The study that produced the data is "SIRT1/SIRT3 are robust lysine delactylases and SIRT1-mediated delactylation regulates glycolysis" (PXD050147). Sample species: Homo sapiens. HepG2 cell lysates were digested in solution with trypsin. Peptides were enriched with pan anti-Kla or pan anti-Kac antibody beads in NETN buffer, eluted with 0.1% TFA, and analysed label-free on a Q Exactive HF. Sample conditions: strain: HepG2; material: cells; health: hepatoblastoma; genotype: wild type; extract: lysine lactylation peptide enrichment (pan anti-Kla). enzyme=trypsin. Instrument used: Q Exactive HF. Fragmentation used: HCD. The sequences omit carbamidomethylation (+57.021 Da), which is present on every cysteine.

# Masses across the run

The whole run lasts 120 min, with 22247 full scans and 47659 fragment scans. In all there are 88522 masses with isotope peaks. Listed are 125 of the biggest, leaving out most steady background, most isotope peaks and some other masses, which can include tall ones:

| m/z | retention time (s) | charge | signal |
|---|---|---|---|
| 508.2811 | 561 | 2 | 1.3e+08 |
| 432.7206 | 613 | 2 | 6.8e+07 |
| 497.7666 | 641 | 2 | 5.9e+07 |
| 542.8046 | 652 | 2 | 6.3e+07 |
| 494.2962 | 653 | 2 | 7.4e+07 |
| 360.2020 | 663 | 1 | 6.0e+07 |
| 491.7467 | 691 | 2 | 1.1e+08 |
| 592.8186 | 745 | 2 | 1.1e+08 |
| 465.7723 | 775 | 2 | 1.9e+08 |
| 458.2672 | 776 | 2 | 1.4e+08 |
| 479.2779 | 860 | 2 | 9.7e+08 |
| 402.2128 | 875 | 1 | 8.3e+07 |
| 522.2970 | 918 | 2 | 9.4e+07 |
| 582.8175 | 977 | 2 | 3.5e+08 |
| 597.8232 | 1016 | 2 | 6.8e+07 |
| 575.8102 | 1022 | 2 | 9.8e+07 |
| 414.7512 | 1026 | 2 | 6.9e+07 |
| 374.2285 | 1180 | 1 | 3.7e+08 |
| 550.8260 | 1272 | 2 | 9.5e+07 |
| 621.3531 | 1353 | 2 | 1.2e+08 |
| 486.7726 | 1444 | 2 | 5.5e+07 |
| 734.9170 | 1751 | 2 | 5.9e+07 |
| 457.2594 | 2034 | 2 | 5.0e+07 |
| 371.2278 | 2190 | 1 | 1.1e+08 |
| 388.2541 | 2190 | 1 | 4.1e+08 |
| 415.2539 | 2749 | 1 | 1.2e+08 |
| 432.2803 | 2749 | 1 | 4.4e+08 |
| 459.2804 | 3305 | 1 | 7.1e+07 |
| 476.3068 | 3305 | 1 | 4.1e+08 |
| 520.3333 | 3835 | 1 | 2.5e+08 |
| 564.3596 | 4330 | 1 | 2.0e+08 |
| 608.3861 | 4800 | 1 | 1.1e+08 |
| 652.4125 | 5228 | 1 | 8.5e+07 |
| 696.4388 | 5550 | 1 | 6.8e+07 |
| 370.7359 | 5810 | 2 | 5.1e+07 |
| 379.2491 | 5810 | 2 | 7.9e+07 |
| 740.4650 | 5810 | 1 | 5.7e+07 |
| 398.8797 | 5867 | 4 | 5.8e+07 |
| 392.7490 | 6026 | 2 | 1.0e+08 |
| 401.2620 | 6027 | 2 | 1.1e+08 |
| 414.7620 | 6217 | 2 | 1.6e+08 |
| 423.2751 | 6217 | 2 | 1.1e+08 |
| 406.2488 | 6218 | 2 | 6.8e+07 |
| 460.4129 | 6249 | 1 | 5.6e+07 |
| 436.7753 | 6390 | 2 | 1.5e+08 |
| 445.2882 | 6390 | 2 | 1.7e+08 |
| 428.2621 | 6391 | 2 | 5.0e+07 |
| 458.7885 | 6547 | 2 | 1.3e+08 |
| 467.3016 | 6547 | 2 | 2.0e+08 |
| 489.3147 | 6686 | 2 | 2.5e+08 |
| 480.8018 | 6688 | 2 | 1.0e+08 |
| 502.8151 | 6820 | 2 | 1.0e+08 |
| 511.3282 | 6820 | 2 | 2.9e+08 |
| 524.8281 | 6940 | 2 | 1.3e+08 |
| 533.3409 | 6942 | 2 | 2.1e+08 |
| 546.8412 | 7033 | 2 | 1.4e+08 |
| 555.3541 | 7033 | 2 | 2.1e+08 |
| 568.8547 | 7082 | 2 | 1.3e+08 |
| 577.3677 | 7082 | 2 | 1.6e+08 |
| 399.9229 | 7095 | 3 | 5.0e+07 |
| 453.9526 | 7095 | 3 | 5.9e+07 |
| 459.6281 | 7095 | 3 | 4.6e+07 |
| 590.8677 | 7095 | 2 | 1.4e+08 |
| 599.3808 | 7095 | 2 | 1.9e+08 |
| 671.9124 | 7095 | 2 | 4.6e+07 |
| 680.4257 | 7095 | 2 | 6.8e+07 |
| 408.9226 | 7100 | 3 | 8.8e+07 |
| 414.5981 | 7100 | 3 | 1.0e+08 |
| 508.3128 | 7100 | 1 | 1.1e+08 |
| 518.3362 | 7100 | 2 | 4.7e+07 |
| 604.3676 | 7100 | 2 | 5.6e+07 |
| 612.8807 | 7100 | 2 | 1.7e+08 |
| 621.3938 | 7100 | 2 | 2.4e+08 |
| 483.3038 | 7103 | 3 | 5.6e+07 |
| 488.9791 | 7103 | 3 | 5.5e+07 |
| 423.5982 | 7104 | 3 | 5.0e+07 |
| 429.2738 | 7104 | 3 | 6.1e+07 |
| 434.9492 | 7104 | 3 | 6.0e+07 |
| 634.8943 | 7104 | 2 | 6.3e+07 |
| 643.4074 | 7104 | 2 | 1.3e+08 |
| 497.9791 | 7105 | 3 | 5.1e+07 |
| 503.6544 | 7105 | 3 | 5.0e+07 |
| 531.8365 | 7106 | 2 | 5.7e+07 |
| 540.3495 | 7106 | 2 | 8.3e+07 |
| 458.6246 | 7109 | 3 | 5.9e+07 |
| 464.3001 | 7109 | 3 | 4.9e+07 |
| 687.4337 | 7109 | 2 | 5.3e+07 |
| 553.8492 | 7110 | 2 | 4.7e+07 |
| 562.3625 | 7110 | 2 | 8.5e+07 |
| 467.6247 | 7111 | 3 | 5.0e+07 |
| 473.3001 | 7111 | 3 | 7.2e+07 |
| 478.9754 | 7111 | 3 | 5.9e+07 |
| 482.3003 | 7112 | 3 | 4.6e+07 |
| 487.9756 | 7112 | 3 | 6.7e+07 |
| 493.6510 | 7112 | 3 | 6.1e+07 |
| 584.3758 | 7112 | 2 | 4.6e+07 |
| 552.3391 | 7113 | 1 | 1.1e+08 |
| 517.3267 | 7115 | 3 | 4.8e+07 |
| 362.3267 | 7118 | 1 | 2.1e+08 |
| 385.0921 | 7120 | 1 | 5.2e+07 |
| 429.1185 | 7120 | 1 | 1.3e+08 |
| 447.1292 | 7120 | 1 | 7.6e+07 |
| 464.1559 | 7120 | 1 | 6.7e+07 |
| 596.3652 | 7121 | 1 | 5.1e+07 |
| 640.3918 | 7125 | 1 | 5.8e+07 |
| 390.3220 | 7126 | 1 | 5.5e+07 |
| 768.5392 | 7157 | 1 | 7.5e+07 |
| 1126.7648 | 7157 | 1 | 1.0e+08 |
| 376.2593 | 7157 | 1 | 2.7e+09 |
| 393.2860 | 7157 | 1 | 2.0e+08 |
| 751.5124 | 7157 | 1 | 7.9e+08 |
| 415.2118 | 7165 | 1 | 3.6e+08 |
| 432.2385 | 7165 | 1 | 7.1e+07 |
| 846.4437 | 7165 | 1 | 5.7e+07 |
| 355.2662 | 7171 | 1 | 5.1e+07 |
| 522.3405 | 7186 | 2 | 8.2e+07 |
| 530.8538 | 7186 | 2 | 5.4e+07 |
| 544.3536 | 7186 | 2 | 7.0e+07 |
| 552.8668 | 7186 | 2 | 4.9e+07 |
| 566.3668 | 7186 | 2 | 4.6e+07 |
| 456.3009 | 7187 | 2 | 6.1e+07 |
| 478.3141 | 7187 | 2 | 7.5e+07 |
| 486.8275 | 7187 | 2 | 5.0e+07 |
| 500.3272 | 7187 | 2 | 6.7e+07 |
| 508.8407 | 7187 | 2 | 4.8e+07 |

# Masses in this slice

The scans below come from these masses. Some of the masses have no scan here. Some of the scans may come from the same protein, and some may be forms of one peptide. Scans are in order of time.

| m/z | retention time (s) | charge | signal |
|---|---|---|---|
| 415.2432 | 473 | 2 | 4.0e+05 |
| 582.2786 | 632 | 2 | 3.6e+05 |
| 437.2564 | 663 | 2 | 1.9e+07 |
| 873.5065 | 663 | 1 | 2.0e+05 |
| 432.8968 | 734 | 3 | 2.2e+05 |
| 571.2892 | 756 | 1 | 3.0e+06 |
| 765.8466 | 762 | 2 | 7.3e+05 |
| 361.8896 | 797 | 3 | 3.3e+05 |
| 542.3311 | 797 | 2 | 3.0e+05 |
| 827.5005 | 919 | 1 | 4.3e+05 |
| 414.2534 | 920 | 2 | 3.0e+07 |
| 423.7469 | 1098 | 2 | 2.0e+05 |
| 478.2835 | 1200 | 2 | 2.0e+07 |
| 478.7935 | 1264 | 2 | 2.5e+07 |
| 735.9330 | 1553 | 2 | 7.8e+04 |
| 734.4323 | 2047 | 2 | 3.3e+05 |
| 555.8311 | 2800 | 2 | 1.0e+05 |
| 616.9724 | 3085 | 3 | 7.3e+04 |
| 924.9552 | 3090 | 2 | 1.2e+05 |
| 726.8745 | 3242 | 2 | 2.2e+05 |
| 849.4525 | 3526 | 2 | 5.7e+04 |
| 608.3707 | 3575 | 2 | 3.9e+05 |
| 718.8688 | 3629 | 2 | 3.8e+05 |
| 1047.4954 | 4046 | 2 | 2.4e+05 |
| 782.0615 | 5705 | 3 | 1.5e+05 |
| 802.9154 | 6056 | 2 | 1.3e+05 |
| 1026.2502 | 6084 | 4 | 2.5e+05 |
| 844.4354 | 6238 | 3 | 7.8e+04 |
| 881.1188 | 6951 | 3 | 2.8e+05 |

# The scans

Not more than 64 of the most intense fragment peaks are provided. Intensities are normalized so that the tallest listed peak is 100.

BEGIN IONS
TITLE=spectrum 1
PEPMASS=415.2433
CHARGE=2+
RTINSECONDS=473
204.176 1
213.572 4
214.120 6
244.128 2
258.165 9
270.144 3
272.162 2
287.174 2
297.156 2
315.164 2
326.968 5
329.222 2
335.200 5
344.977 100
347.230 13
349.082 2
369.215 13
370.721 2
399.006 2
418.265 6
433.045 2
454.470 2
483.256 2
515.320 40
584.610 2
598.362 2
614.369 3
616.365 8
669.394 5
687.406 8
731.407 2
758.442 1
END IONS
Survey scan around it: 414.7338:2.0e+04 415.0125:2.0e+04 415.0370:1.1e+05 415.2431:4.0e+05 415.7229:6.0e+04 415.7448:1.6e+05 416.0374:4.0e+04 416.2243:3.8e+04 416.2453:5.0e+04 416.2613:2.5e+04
Proposed sequence: AAATPAK(+72.02)K
ID confidence: 70%
Source protein: Nucleolin (NCL, P19338), if the peptide is right
Fragment annotation:
214.12	b3
244.13	internal-AAT
258.17	y4++
270.14	internal-ATP
272.16	internal-AK(+72.02)
287.17	a4
297.16	b4-H2O
315.16	b4
329.22	y2-H2O
335.20	y6-H2O++
347.23	y2
369.22	internal-PAK(+72.02)
370.72	y7-H2O++
418.27	y3
483.26	b6
515.32	y4
598.36	y5-H2O
616.37	y5
669.39	y6-H2O
687.41	y6
758.44	y7

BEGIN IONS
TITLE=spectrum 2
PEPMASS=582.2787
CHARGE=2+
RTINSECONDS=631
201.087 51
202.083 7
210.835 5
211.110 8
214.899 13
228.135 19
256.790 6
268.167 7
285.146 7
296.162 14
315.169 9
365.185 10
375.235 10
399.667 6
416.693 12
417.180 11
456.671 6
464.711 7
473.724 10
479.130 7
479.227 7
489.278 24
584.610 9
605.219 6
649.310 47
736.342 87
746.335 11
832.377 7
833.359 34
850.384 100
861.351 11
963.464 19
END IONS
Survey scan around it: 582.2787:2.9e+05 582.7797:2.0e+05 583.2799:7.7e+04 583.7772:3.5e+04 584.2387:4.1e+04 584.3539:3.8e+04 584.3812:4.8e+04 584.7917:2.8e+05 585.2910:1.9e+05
Proposed sequence: EALNSCNK(+72.02)R
ID confidence: 90%
Source protein: Nucleolin (NCL, P19338)
Fragment annotation:
201.09	b2
202.08	internal-NS
228.14	internal-LN
296.16	b3-H2O
375.24	y2
416.69	y6-H2O++
417.18	y6-NH3++
473.72	y7-NH3++
489.28	y3
649.31	y4
736.34	y5
832.38	y6-H2O
833.36	y6-NH3
850.38	y6
963.46	y7

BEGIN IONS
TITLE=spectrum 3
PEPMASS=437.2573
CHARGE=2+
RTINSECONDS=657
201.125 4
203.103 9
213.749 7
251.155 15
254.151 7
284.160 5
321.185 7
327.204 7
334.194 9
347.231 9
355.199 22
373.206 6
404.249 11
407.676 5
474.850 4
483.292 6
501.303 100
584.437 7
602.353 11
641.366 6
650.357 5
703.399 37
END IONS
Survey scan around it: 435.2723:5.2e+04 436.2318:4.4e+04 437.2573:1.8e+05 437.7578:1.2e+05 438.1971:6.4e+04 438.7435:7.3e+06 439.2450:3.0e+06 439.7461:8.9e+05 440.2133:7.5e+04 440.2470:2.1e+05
Proposed sequence: AVTTPGK(+72.02)K
ID confidence: 85%
Source protein: Nucleolin (NCL, P19338)
Fragment annotation:
201.13	internal-VT
203.10	internal-TT
251.16	y4++
254.15	b3-H2O
347.23	y2
355.20	b4-H2O
373.21	b4
404.25	y3
483.29	y4-H2O
501.30	y4
602.35	y5
703.40	y6

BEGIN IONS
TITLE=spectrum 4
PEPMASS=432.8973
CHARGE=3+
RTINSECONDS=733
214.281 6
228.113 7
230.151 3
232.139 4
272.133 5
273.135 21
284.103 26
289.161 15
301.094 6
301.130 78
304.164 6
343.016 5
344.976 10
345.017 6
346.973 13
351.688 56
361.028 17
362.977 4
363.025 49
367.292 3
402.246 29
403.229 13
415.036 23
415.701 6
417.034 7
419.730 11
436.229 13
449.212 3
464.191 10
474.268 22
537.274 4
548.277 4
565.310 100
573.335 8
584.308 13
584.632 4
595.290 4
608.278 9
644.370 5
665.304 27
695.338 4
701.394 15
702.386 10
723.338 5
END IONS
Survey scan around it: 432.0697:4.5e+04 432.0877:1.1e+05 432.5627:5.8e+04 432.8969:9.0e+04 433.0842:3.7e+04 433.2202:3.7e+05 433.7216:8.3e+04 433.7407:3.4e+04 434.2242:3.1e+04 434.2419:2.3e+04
Proposed sequence: GAK(+72.02)EHGAVAVER with an M+1 precursor
ID confidence: 40%
Source protein: NSFL1 cofactor p47 (NSFL1C, Q9UNZ2), if the peptide is right
Fragment annotation:
304.16	y2
403.23	y3
419.73	y8++
474.27	y4
573.34	y5
584.31	y10++
595.29	b5
644.37	y6
701.39	y7
723.34	b7

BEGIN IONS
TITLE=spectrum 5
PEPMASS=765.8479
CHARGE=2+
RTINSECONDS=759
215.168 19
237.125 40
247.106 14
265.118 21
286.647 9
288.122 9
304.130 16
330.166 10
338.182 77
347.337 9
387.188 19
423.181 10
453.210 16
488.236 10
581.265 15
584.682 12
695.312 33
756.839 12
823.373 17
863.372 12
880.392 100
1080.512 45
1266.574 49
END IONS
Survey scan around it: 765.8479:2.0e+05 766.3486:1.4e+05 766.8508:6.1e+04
Proposed sequence: YTGEK(+72.02)GQNQDYR
ID confidence: 90%
Source protein: Nucleolin (NCL, P19338)
Fragment annotation:
237.13	a2
247.11	b2-H2O
265.12	b2
288.12	internal-TGE
304.13	b3-H2O
330.17	internal-EK(+72.02)
338.18	y2
387.19	internal-GEK(+72.02)
453.21	y3
488.24	internal-TGEK(+72.02)
581.27	y4
695.31	y5
756.84	p-H2O++
823.37	y6
863.37	y7-NH3
880.39	y7
1080.51	y8
1266.57	y10

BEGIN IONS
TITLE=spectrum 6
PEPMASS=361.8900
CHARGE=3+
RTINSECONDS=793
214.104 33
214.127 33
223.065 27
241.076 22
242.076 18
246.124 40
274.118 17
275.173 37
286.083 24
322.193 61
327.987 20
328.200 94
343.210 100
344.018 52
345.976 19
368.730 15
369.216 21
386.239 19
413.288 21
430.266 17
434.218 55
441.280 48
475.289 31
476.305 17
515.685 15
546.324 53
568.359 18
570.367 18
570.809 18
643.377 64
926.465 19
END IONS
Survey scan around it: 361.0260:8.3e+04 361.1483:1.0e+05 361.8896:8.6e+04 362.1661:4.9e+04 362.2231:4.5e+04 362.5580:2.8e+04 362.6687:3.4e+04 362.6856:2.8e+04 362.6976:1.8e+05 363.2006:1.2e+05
Proposed sequence: KGAAIPAK(+72.02)GAK
ID confidence: 75%
Source protein: Nucleolin (NCL, P19338), if the peptide is right
Fragment annotation:
275.17	y3
322.19	y6++
328.20	b4
369.22	internal-PAK(+72.02)
413.29	a5
441.28	b5
475.29	y4
546.32	y5
643.38	y6

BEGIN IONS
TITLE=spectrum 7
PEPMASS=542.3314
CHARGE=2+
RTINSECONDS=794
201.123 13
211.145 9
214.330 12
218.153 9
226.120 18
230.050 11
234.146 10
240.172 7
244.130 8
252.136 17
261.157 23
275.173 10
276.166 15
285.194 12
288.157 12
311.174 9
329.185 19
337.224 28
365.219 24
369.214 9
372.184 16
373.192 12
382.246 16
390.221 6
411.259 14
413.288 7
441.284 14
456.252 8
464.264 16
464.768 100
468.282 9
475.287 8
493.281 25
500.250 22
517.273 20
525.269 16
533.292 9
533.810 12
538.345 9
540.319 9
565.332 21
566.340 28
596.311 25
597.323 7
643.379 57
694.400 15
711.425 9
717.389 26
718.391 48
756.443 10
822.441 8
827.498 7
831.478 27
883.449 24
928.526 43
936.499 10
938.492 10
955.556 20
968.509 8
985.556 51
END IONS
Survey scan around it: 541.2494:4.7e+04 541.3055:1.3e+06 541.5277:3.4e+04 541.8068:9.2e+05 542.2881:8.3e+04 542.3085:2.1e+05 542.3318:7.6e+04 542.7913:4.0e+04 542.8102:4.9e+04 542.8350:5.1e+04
Proposed sequence: KGAAIPAK(+72.02)GAK
ID confidence: 75%
Source protein: Nucleolin (NCL, P19338), if the peptide is right
Fragment annotation:
201.12	y2-NH3
218.15	y2
261.16	b6-NH3++
275.17	y3
311.17	b4-NH3
413.29	a5
441.28	b5
475.29	y4
533.81	p-NH3++
538.35	b6
643.38	y6
827.50	y8
955.56	y10

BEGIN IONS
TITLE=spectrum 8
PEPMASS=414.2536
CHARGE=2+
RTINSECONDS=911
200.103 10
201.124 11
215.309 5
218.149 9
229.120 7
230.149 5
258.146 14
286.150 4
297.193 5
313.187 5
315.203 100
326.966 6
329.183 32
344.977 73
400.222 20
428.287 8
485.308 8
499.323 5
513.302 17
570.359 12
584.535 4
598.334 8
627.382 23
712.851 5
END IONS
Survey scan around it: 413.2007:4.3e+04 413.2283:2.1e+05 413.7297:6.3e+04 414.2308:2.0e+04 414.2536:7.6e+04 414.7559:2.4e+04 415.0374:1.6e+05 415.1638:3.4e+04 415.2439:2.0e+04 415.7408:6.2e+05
Proposed sequence: K(+72.02)GAAIPAK
ID confidence: 90%
Source protein: Nucleolin (NCL, P19338)
Fragment annotation:
200.10	internal-GAA
201.12	y2-NH3
218.15	y2
230.15	a2
258.15	b2
297.19	y3-H2O
313.19	internal-GAAI
315.20	y3
329.18	b3
400.22	b4
428.29	y4
485.31	a5
499.32	y5
513.30	b5
570.36	y6
627.38	y7

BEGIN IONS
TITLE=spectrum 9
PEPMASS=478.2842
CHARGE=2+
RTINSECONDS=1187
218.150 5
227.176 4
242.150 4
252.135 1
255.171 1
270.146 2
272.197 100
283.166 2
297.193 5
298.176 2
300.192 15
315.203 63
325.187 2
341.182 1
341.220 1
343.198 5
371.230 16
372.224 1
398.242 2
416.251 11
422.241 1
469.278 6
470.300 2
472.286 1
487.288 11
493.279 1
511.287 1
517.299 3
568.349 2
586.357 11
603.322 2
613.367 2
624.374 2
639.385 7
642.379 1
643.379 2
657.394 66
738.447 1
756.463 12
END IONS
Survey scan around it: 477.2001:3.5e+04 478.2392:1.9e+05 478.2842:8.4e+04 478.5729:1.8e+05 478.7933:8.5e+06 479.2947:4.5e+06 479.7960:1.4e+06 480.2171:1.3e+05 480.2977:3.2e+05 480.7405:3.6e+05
Proposed sequence: GAAIPAK(+72.02)GAK
ID confidence: 30%
Alternative assignments: GAAIPAKGAK(+72.02) 10%
Same sequence; the site is what is uncertain.
Source protein: Nucleolin (NCL, P19338), if the peptide is right
Fragment annotation for the first candidate:
218.15	y2
469.28	p-H2O++
643.38	y6
756.46	y7

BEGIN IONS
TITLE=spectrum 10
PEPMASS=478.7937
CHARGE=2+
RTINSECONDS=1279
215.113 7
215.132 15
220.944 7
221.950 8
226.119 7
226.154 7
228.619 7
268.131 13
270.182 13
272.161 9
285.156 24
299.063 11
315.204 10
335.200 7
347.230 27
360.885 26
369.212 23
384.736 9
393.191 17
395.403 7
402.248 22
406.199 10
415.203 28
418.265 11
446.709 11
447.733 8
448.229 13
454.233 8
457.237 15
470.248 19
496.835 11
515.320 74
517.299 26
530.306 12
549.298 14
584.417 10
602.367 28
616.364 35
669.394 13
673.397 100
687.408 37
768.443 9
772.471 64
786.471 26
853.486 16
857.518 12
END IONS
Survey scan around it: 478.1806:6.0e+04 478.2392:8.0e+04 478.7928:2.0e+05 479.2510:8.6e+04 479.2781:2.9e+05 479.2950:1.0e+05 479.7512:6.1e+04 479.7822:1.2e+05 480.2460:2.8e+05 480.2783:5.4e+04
Proposed sequence: VAVATPAK(+72.02)K
ID confidence: 70%
Alternative assignments: VAVATPAKK(+72.02) 5%
Same sequence; the site is what is uncertain.
Source protein: Nucleolin (NCL, P19338), if the peptide is right
Fragment annotation for the first candidate:
270.18	b3
272.16	internal-VAT
335.20	y6-H2O++
347.23	y2
369.21	internal-PAK(+72.02)
384.74	y7-H2O++
418.27	y3
515.32	y4
616.36	y5
669.39	y6-H2O
687.41	y6
786.47	y7
857.52	y8

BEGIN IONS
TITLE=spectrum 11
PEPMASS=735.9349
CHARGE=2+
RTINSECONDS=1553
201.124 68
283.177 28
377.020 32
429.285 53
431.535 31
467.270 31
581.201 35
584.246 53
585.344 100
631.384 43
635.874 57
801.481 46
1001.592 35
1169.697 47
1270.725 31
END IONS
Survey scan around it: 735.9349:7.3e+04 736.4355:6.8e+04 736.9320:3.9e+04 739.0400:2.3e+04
Proposed sequence: TVTPAK(+72.02)AVTTPGKK
ID confidence: 40%
Source protein: Nucleolin (NCL, P19338), if the peptide is right
Fragment annotation:
201.12	b2
283.18	internal-PGK
429.29	y4
585.34	y11++
631.38	y6
635.87	y12++
801.48	y8
1001.59	y9
1169.70	y11
1270.73	y12

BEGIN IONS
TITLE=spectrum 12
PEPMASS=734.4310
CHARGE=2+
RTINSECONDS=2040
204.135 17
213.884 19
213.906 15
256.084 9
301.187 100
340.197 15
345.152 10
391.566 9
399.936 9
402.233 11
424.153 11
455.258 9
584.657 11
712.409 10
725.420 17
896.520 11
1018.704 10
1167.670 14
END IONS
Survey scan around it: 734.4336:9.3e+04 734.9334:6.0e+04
Proposed sequence: KGATPGK(+72.02)ALVATPGK
ID confidence: 40%
Source protein: Nucleolin (NCL, P19338), if the peptide is right
Fragment annotation:
204.14	y2
301.19	y3
340.20	b4-H2O
402.23	y4
455.26	b5
712.41	b7
725.42	p-H2O++
896.52	b9
1167.67	b12

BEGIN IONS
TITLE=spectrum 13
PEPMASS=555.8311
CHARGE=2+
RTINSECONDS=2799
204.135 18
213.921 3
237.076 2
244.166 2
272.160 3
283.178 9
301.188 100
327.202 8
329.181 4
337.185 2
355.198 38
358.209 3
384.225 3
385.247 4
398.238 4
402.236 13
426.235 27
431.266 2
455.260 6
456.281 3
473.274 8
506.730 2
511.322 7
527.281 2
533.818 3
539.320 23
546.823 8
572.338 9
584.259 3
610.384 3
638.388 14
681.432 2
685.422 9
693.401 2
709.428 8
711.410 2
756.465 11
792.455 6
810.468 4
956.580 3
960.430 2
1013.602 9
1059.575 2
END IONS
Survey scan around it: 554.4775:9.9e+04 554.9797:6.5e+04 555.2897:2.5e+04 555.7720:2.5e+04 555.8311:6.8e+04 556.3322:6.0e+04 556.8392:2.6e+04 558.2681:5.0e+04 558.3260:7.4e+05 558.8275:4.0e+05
Proposed sequence: PGK(+72.02)ALVATPGK
ID confidence: 90%
Source protein: Nucleolin (NCL, P19338)
Fragment annotation:
204.14	y2
244.17	internal-K(+72.02)A-CO
272.16	internal-K(+72.02)A
283.18	y3-H2O
301.19	y3
327.20	a3
329.18	internal-GK(+72.02)A
337.19	b3-H2O
355.20	b3
384.23	y4-H2O
385.25	internal-K(+72.02)AL
398.24	a4
402.24	y4
426.24	b4
455.26	y5-H2O
473.27	y5
511.32	a5
539.32	b5
546.82	p-H2O++
572.34	y6
638.39	b6
681.43	a7
685.42	y7
709.43	b7
756.47	y8
792.46	b8-H2O
810.47	b8
956.58	y9
1013.60	y10

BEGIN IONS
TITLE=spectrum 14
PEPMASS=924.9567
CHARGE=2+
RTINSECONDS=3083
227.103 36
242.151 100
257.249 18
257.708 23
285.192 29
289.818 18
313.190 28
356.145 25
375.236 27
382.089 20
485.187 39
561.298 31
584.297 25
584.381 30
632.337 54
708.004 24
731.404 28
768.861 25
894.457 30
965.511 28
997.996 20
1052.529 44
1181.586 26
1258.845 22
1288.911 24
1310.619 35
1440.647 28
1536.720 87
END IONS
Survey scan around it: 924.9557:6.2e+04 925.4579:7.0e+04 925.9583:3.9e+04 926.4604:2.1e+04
Proposed sequence: LGAAPEEESAYVAGEK(+72.02)R
ID confidence: 90%
Source protein: NSFL1 cofactor p47 (NSFL1C, Q9UNZ2)
Fragment annotation:
227.10	internal-PE
242.15	b3
285.19	a4
313.19	b4
356.15	internal-PEE
375.24	y2
485.19	internal-PEEE
561.30	y4
632.34	y5
731.40	y6
768.86	y13++
894.46	y7
965.51	y8
1052.53	y9
1181.59	y10
1310.62	y11
1536.72	y13

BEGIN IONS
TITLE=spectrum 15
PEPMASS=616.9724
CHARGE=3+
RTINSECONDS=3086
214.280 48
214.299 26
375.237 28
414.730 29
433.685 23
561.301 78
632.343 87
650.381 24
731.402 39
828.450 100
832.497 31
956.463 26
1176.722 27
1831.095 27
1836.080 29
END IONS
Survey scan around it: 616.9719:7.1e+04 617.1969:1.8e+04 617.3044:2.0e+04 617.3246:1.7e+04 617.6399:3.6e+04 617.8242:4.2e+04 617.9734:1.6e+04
Proposed sequence: LGAAPEEESAYVAGEK(+72.02)R
ID confidence: 40%
Source protein: NSFL1 cofactor p47 (NSFL1C, Q9UNZ2), if the peptide is right
Fragment annotation:
375.24	y2
561.30	y4
632.34	y5
731.40	y6

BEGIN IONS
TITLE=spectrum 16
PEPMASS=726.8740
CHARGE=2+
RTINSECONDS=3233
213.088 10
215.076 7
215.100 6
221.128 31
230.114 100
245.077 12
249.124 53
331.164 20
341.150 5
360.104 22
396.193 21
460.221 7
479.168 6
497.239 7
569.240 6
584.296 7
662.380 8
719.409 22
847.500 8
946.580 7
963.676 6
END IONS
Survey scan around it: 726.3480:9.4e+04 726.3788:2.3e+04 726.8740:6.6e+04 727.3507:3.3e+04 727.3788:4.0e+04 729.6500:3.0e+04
Proposed sequence: DEDFVKPK(+72.02)GAFK
ID confidence: 35%
Source protein: NSFL1 cofactor p47 (NSFL1C, Q9UNZ2), if the peptide is right
Fragment annotation:
245.08	b2
360.10	b3
719.41	y6
847.50	y7
946.58	y8

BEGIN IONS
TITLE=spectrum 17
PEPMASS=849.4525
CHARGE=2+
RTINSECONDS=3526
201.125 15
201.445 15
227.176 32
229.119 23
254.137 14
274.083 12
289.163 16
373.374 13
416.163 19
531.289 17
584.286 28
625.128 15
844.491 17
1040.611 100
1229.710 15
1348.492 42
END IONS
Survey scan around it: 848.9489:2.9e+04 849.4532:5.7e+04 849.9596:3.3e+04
Proposed sequence: VENGQEPVIK(+72.02)LENR with an M+1 precursor
ID confidence: 40%
Source protein: Double-stranded RNA-specific adenosine deaminase (ADAR, P55265), if the peptide is right
Fragment annotation:
201.13	a2
229.12	b2
289.16	y2
531.29	y4
844.49	y6
1040.61	y8

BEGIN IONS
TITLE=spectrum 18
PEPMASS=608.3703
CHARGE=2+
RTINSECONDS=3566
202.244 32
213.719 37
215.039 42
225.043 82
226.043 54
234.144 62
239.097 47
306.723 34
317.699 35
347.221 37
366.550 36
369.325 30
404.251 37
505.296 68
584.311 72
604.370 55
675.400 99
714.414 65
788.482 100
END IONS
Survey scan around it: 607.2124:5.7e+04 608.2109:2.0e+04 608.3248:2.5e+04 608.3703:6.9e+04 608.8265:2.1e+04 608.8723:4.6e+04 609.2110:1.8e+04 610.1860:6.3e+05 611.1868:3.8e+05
Proposed sequence: VSQLLAVTGK(+72.02)K
ID confidence: 70%
Alternative assignments: VSQLLAVTGKK(+72.02) 15%
Same sequence; the site is what is uncertain.
Source protein: Core-binding factor subunit beta (CBFB, Q13951)
Fragment annotation for the first candidate:
404.25	y3
505.30	y4
604.37	y5
675.40	y6
788.48	y7

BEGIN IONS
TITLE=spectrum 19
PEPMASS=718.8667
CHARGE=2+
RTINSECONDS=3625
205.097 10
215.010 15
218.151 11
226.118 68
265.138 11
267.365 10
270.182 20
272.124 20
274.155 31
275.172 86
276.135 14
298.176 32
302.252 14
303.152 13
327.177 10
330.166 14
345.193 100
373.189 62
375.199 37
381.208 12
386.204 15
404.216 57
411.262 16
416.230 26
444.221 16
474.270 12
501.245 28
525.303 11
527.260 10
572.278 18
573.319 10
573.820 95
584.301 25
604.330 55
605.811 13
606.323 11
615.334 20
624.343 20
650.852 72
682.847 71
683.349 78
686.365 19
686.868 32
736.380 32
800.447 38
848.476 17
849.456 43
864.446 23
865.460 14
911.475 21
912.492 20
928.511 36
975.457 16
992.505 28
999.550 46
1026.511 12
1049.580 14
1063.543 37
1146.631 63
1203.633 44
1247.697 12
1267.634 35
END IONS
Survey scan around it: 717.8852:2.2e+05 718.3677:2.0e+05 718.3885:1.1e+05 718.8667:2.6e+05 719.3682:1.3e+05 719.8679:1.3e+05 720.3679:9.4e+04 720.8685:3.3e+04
Proposed sequence: APGFAQM(+15.99)LK(+72.02)EGAK with an M+1 precursor
ID confidence: 90%
Source protein: T-complex protein 1 subunit theta (CCT8, P50990)
Fragment annotation:
218.15	y2
226.12	b3
275.17	y3
276.14	internal-GFA
345.19	a4
373.19	b4
386.20	y4-H2O
404.22	y4
416.23	a5
444.22	b5
501.25	internal-PGFAQ
572.28	b6
604.33	y5
605.81	y10++
650.85	y12-CH4SO++
682.85	y12++
683.35	y12++ isotope
686.37	p-CH4SO++
686.87	p-CH4SO++ isotope
800.45	y7-CH4SO
864.45	y7
928.51	y8-CH4SO
992.51	y8
999.55	y9-CH4SO
1063.54	y9
1203.63	y11-CH4SO
1267.63	y11

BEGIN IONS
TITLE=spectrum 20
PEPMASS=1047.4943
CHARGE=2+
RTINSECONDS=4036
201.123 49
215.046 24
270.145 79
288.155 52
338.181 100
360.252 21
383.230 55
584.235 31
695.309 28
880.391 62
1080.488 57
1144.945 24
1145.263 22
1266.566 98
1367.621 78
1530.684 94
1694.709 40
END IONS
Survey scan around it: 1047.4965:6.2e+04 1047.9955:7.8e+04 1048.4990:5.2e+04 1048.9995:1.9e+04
Relative to scan 5, this peptide measures about 563.29 Da heavier. Shared peaks include scan 5's y2, y5, y7, y8 and y10.
Proposed sequence: SISLYYTGEK(+72.02)GQNQDYR
ID confidence: 90%
Source protein: Nucleolin (NCL, P19338)
Fragment annotation:
201.12	b2
270.15	b3-H2O
288.16	b3
338.18	y2
383.23	b4-H2O
695.31	y5
880.39	y7
1080.49	y8
1266.57	y10
1367.62	y11
1530.68	y12

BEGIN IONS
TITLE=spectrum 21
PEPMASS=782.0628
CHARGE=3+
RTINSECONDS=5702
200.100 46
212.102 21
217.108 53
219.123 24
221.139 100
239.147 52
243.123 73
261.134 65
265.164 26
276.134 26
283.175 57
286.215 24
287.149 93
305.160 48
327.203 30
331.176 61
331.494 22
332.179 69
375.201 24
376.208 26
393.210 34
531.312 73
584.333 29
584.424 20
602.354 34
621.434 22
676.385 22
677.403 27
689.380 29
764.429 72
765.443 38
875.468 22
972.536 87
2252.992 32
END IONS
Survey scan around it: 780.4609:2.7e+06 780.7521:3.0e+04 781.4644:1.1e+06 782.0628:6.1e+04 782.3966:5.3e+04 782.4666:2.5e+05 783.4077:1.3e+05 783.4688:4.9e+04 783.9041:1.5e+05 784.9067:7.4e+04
Proposed sequence: FQYCVAVGAQTFPSVSAPSK(+72.02)K
ID confidence: 30%
Alternative assignments: FQYCVAVGAQTFPSVSAPSKK(+72.02) 10%
Same sequence; the site is what is uncertain.
Source protein: Double-stranded RNA-specific adenosine deaminase (ADAR, P55265), if the peptide is right
Fragment annotation for the first candidate:
276.13	b2
327.20	internal-VAVG
531.31	y4
584.33	y5-H2O
602.35	y5
689.38	y6
972.54	y9

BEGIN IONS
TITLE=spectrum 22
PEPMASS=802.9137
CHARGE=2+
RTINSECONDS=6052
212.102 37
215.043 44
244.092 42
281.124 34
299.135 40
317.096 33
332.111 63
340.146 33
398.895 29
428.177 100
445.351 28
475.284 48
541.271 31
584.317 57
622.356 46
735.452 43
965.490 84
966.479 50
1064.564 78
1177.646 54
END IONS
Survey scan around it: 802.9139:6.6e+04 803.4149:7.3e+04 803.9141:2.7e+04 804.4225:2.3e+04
Proposed sequence: SPNELVDDLFK(+72.02)GAK
ID confidence: 80%
Alternative assignments: SPNELVDDLFKGAK(+72.02) 10%
Same sequence; the site is what is uncertain.
Source protein: NSFL1 cofactor p47 (NSFL1C, Q9UNZ2)
Fragment annotation for the first candidate:
212.10	internal-PN
244.09	internal-NE
281.12	b3-H2O
299.14	b3
428.18	b4
475.28	y4
622.36	y5
965.49	y8
1064.56	y9
1177.65	y10

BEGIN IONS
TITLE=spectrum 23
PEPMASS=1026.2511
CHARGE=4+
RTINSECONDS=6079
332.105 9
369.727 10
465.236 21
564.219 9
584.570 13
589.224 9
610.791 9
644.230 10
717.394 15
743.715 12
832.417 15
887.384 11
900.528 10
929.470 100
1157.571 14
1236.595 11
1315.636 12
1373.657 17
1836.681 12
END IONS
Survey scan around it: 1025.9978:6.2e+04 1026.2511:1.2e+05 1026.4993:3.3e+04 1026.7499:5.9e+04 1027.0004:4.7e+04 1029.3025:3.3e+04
Proposed sequence: LKPPVHYNGPSK(+72.02)AGYVDFENGQWATDDIPDDLNSIR with an M+1 precursor
ID confidence: 15%
Alternative assignments: LK(+72.02)PPVHYNGPSKAGYVDFENGQWATDDIPDDLNSIR with an M+1 precursor 15%
Same sequence; the site is what is uncertain.
Source protein: Double-stranded RNA-specific adenosine deaminase (ADAR, P55265), if the peptide is right
Fragment annotation for the first candidate:
465.24	y8++
717.39	y6
832.42	y7
929.47	y8
1157.57	y10
1373.66	y12

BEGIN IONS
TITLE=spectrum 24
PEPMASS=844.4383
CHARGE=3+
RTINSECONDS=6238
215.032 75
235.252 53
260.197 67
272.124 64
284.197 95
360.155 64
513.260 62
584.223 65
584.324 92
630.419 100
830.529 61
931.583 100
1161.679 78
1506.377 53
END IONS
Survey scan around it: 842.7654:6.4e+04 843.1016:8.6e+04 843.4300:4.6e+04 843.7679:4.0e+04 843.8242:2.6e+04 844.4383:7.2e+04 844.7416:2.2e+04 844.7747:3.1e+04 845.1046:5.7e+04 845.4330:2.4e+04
Proposed sequence: IAVYSCPFDGM(+15.99)ITETK(+72.02)GTVLIK
ID confidence: 40%
Source protein: T-complex protein 1 subunit theta (CCT8, P50990), if the peptide is right
Fragment annotation:
260.20	y2
284.20	b3
360.16	internal-PFD
630.42	y6
830.53	y7
931.58	y8
1161.68	y10

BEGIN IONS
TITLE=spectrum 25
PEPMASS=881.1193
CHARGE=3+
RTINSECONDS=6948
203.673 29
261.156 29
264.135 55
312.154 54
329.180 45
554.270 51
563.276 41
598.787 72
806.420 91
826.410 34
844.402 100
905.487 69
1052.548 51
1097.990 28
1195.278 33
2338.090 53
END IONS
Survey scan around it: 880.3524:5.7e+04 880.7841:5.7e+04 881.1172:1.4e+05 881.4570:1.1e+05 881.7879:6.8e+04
Proposed sequence: QK(+72.02)VEGTEPTTAFNLFVGNLNFNK with an M+1 precursor
ID confidence: 40%
Source protein: Nucleolin (NCL, P19338), if the peptide is right
Fragment annotation:
261.16	y2
312.15	b2-NH3
329.18	b2
563.28	b10-H2O++
598.79	b11-H2O++
806.42	y7
826.41	b7-H2O
844.40	b7
905.49	y8
1052.55	y9

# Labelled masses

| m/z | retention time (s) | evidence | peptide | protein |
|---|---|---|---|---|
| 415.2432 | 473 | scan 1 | AAATPAK(+72.02)K (uncertain) | NCL, if the peptide is right |
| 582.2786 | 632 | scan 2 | EALNSCNK(+72.02)R | NCL |
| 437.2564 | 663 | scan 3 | AVTTPGK(+72.02)K | NCL |
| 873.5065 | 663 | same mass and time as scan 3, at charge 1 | AVTTPGK(+72.02)K | NCL |
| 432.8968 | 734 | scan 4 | GAK(+72.02)EHGAVAVER with an M+1 precursor (only a guess) | NSFL1C, if the peptide is right |
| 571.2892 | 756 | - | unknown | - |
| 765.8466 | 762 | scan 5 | YTGEK(+72.02)GQNQDYR | NCL |
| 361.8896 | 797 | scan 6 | KGAAIPAK(+72.02)GAK (uncertain) | NCL, if the peptide is right |
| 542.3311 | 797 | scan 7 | KGAAIPAK(+72.02)GAK (uncertain) | NCL, if the peptide is right |
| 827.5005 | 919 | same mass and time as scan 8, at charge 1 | K(+72.02)GAAIPAK | NCL |
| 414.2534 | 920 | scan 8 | K(+72.02)GAAIPAK | NCL |
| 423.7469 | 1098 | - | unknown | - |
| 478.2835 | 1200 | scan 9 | GAAIPAK(+72.02)GAK (only a guess) | NCL, if the peptide is right |
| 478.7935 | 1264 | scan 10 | VAVATPAK(+72.02)K (uncertain) | NCL, if the peptide is right |
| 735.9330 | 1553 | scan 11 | TVTPAK(+72.02)AVTTPGKK (only a guess) | NCL, if the peptide is right |
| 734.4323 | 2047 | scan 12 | KGATPGK(+72.02)ALVATPGK (only a guess) | NCL, if the peptide is right |
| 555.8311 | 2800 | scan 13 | PGK(+72.02)ALVATPGK | NCL |
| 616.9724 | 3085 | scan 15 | LGAAPEEESAYVAGEK(+72.02)R (only a guess) | NSFL1C, if the peptide is right |
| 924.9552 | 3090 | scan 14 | LGAAPEEESAYVAGEK(+72.02)R | NSFL1C |
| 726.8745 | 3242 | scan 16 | DEDFVKPK(+72.02)GAFK (only a guess) | NSFL1C, if the peptide is right |
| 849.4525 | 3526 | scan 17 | VENGQEPVIK(+72.02)LENR with an M+1 precursor (only a guess) | ADAR, if the peptide is right |
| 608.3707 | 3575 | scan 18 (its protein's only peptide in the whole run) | VSQLLAVTGK(+72.02)K (site uncertain) | CBFB (rests on one peptide) |
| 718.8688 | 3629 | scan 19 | APGFAQM(+15.99)LK(+72.02)EGAK with an M+1 precursor | CCT8 |
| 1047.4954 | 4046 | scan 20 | SISLYYTGEK(+72.02)GQNQDYR | NCL |
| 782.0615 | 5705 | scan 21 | FQYCVAVGAQTFPSVSAPSK(+72.02)K (only a guess) | ADAR, if the peptide is right |
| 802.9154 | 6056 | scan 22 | SPNELVDDLFK(+72.02)GAK (site uncertain) | NSFL1C |
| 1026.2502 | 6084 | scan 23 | LKPPVHYNGPSK(+72.02)AGYVDFENGQWATDDIPDDLNSIR with an M+1 precursor (only a guess) | ADAR, if the peptide is right |
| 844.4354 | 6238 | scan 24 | IAVYSCPFDGM(+15.99)ITETK(+72.02)GTVLIK (only a guess) | CCT8, if the peptide is right |
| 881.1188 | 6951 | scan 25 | QK(+72.02)VEGTEPTTAFNLFVGNLNFNK with an M+1 precursor (only a guess) | NCL, if the peptide is right |

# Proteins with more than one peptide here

- Scans 2, 3, 5, 8, 13 and 20: 6 peptides of Nucleolin (NCL, P19338). These scans cover residues 103-110, 114-132, 458-474 and 538-546 of its 710 residues. Scans 1, 6, 7, 9, 10, 11, 12 and 25 may belong here too.
- Scans 14 and 22: 2 peptides of NSFL1 cofactor p47 (NSFL1C, Q9UNZ2). These scans cover residues 114-127 and 157-173 of its 370 residues. Scans 4, 15 and 16 may belong here too.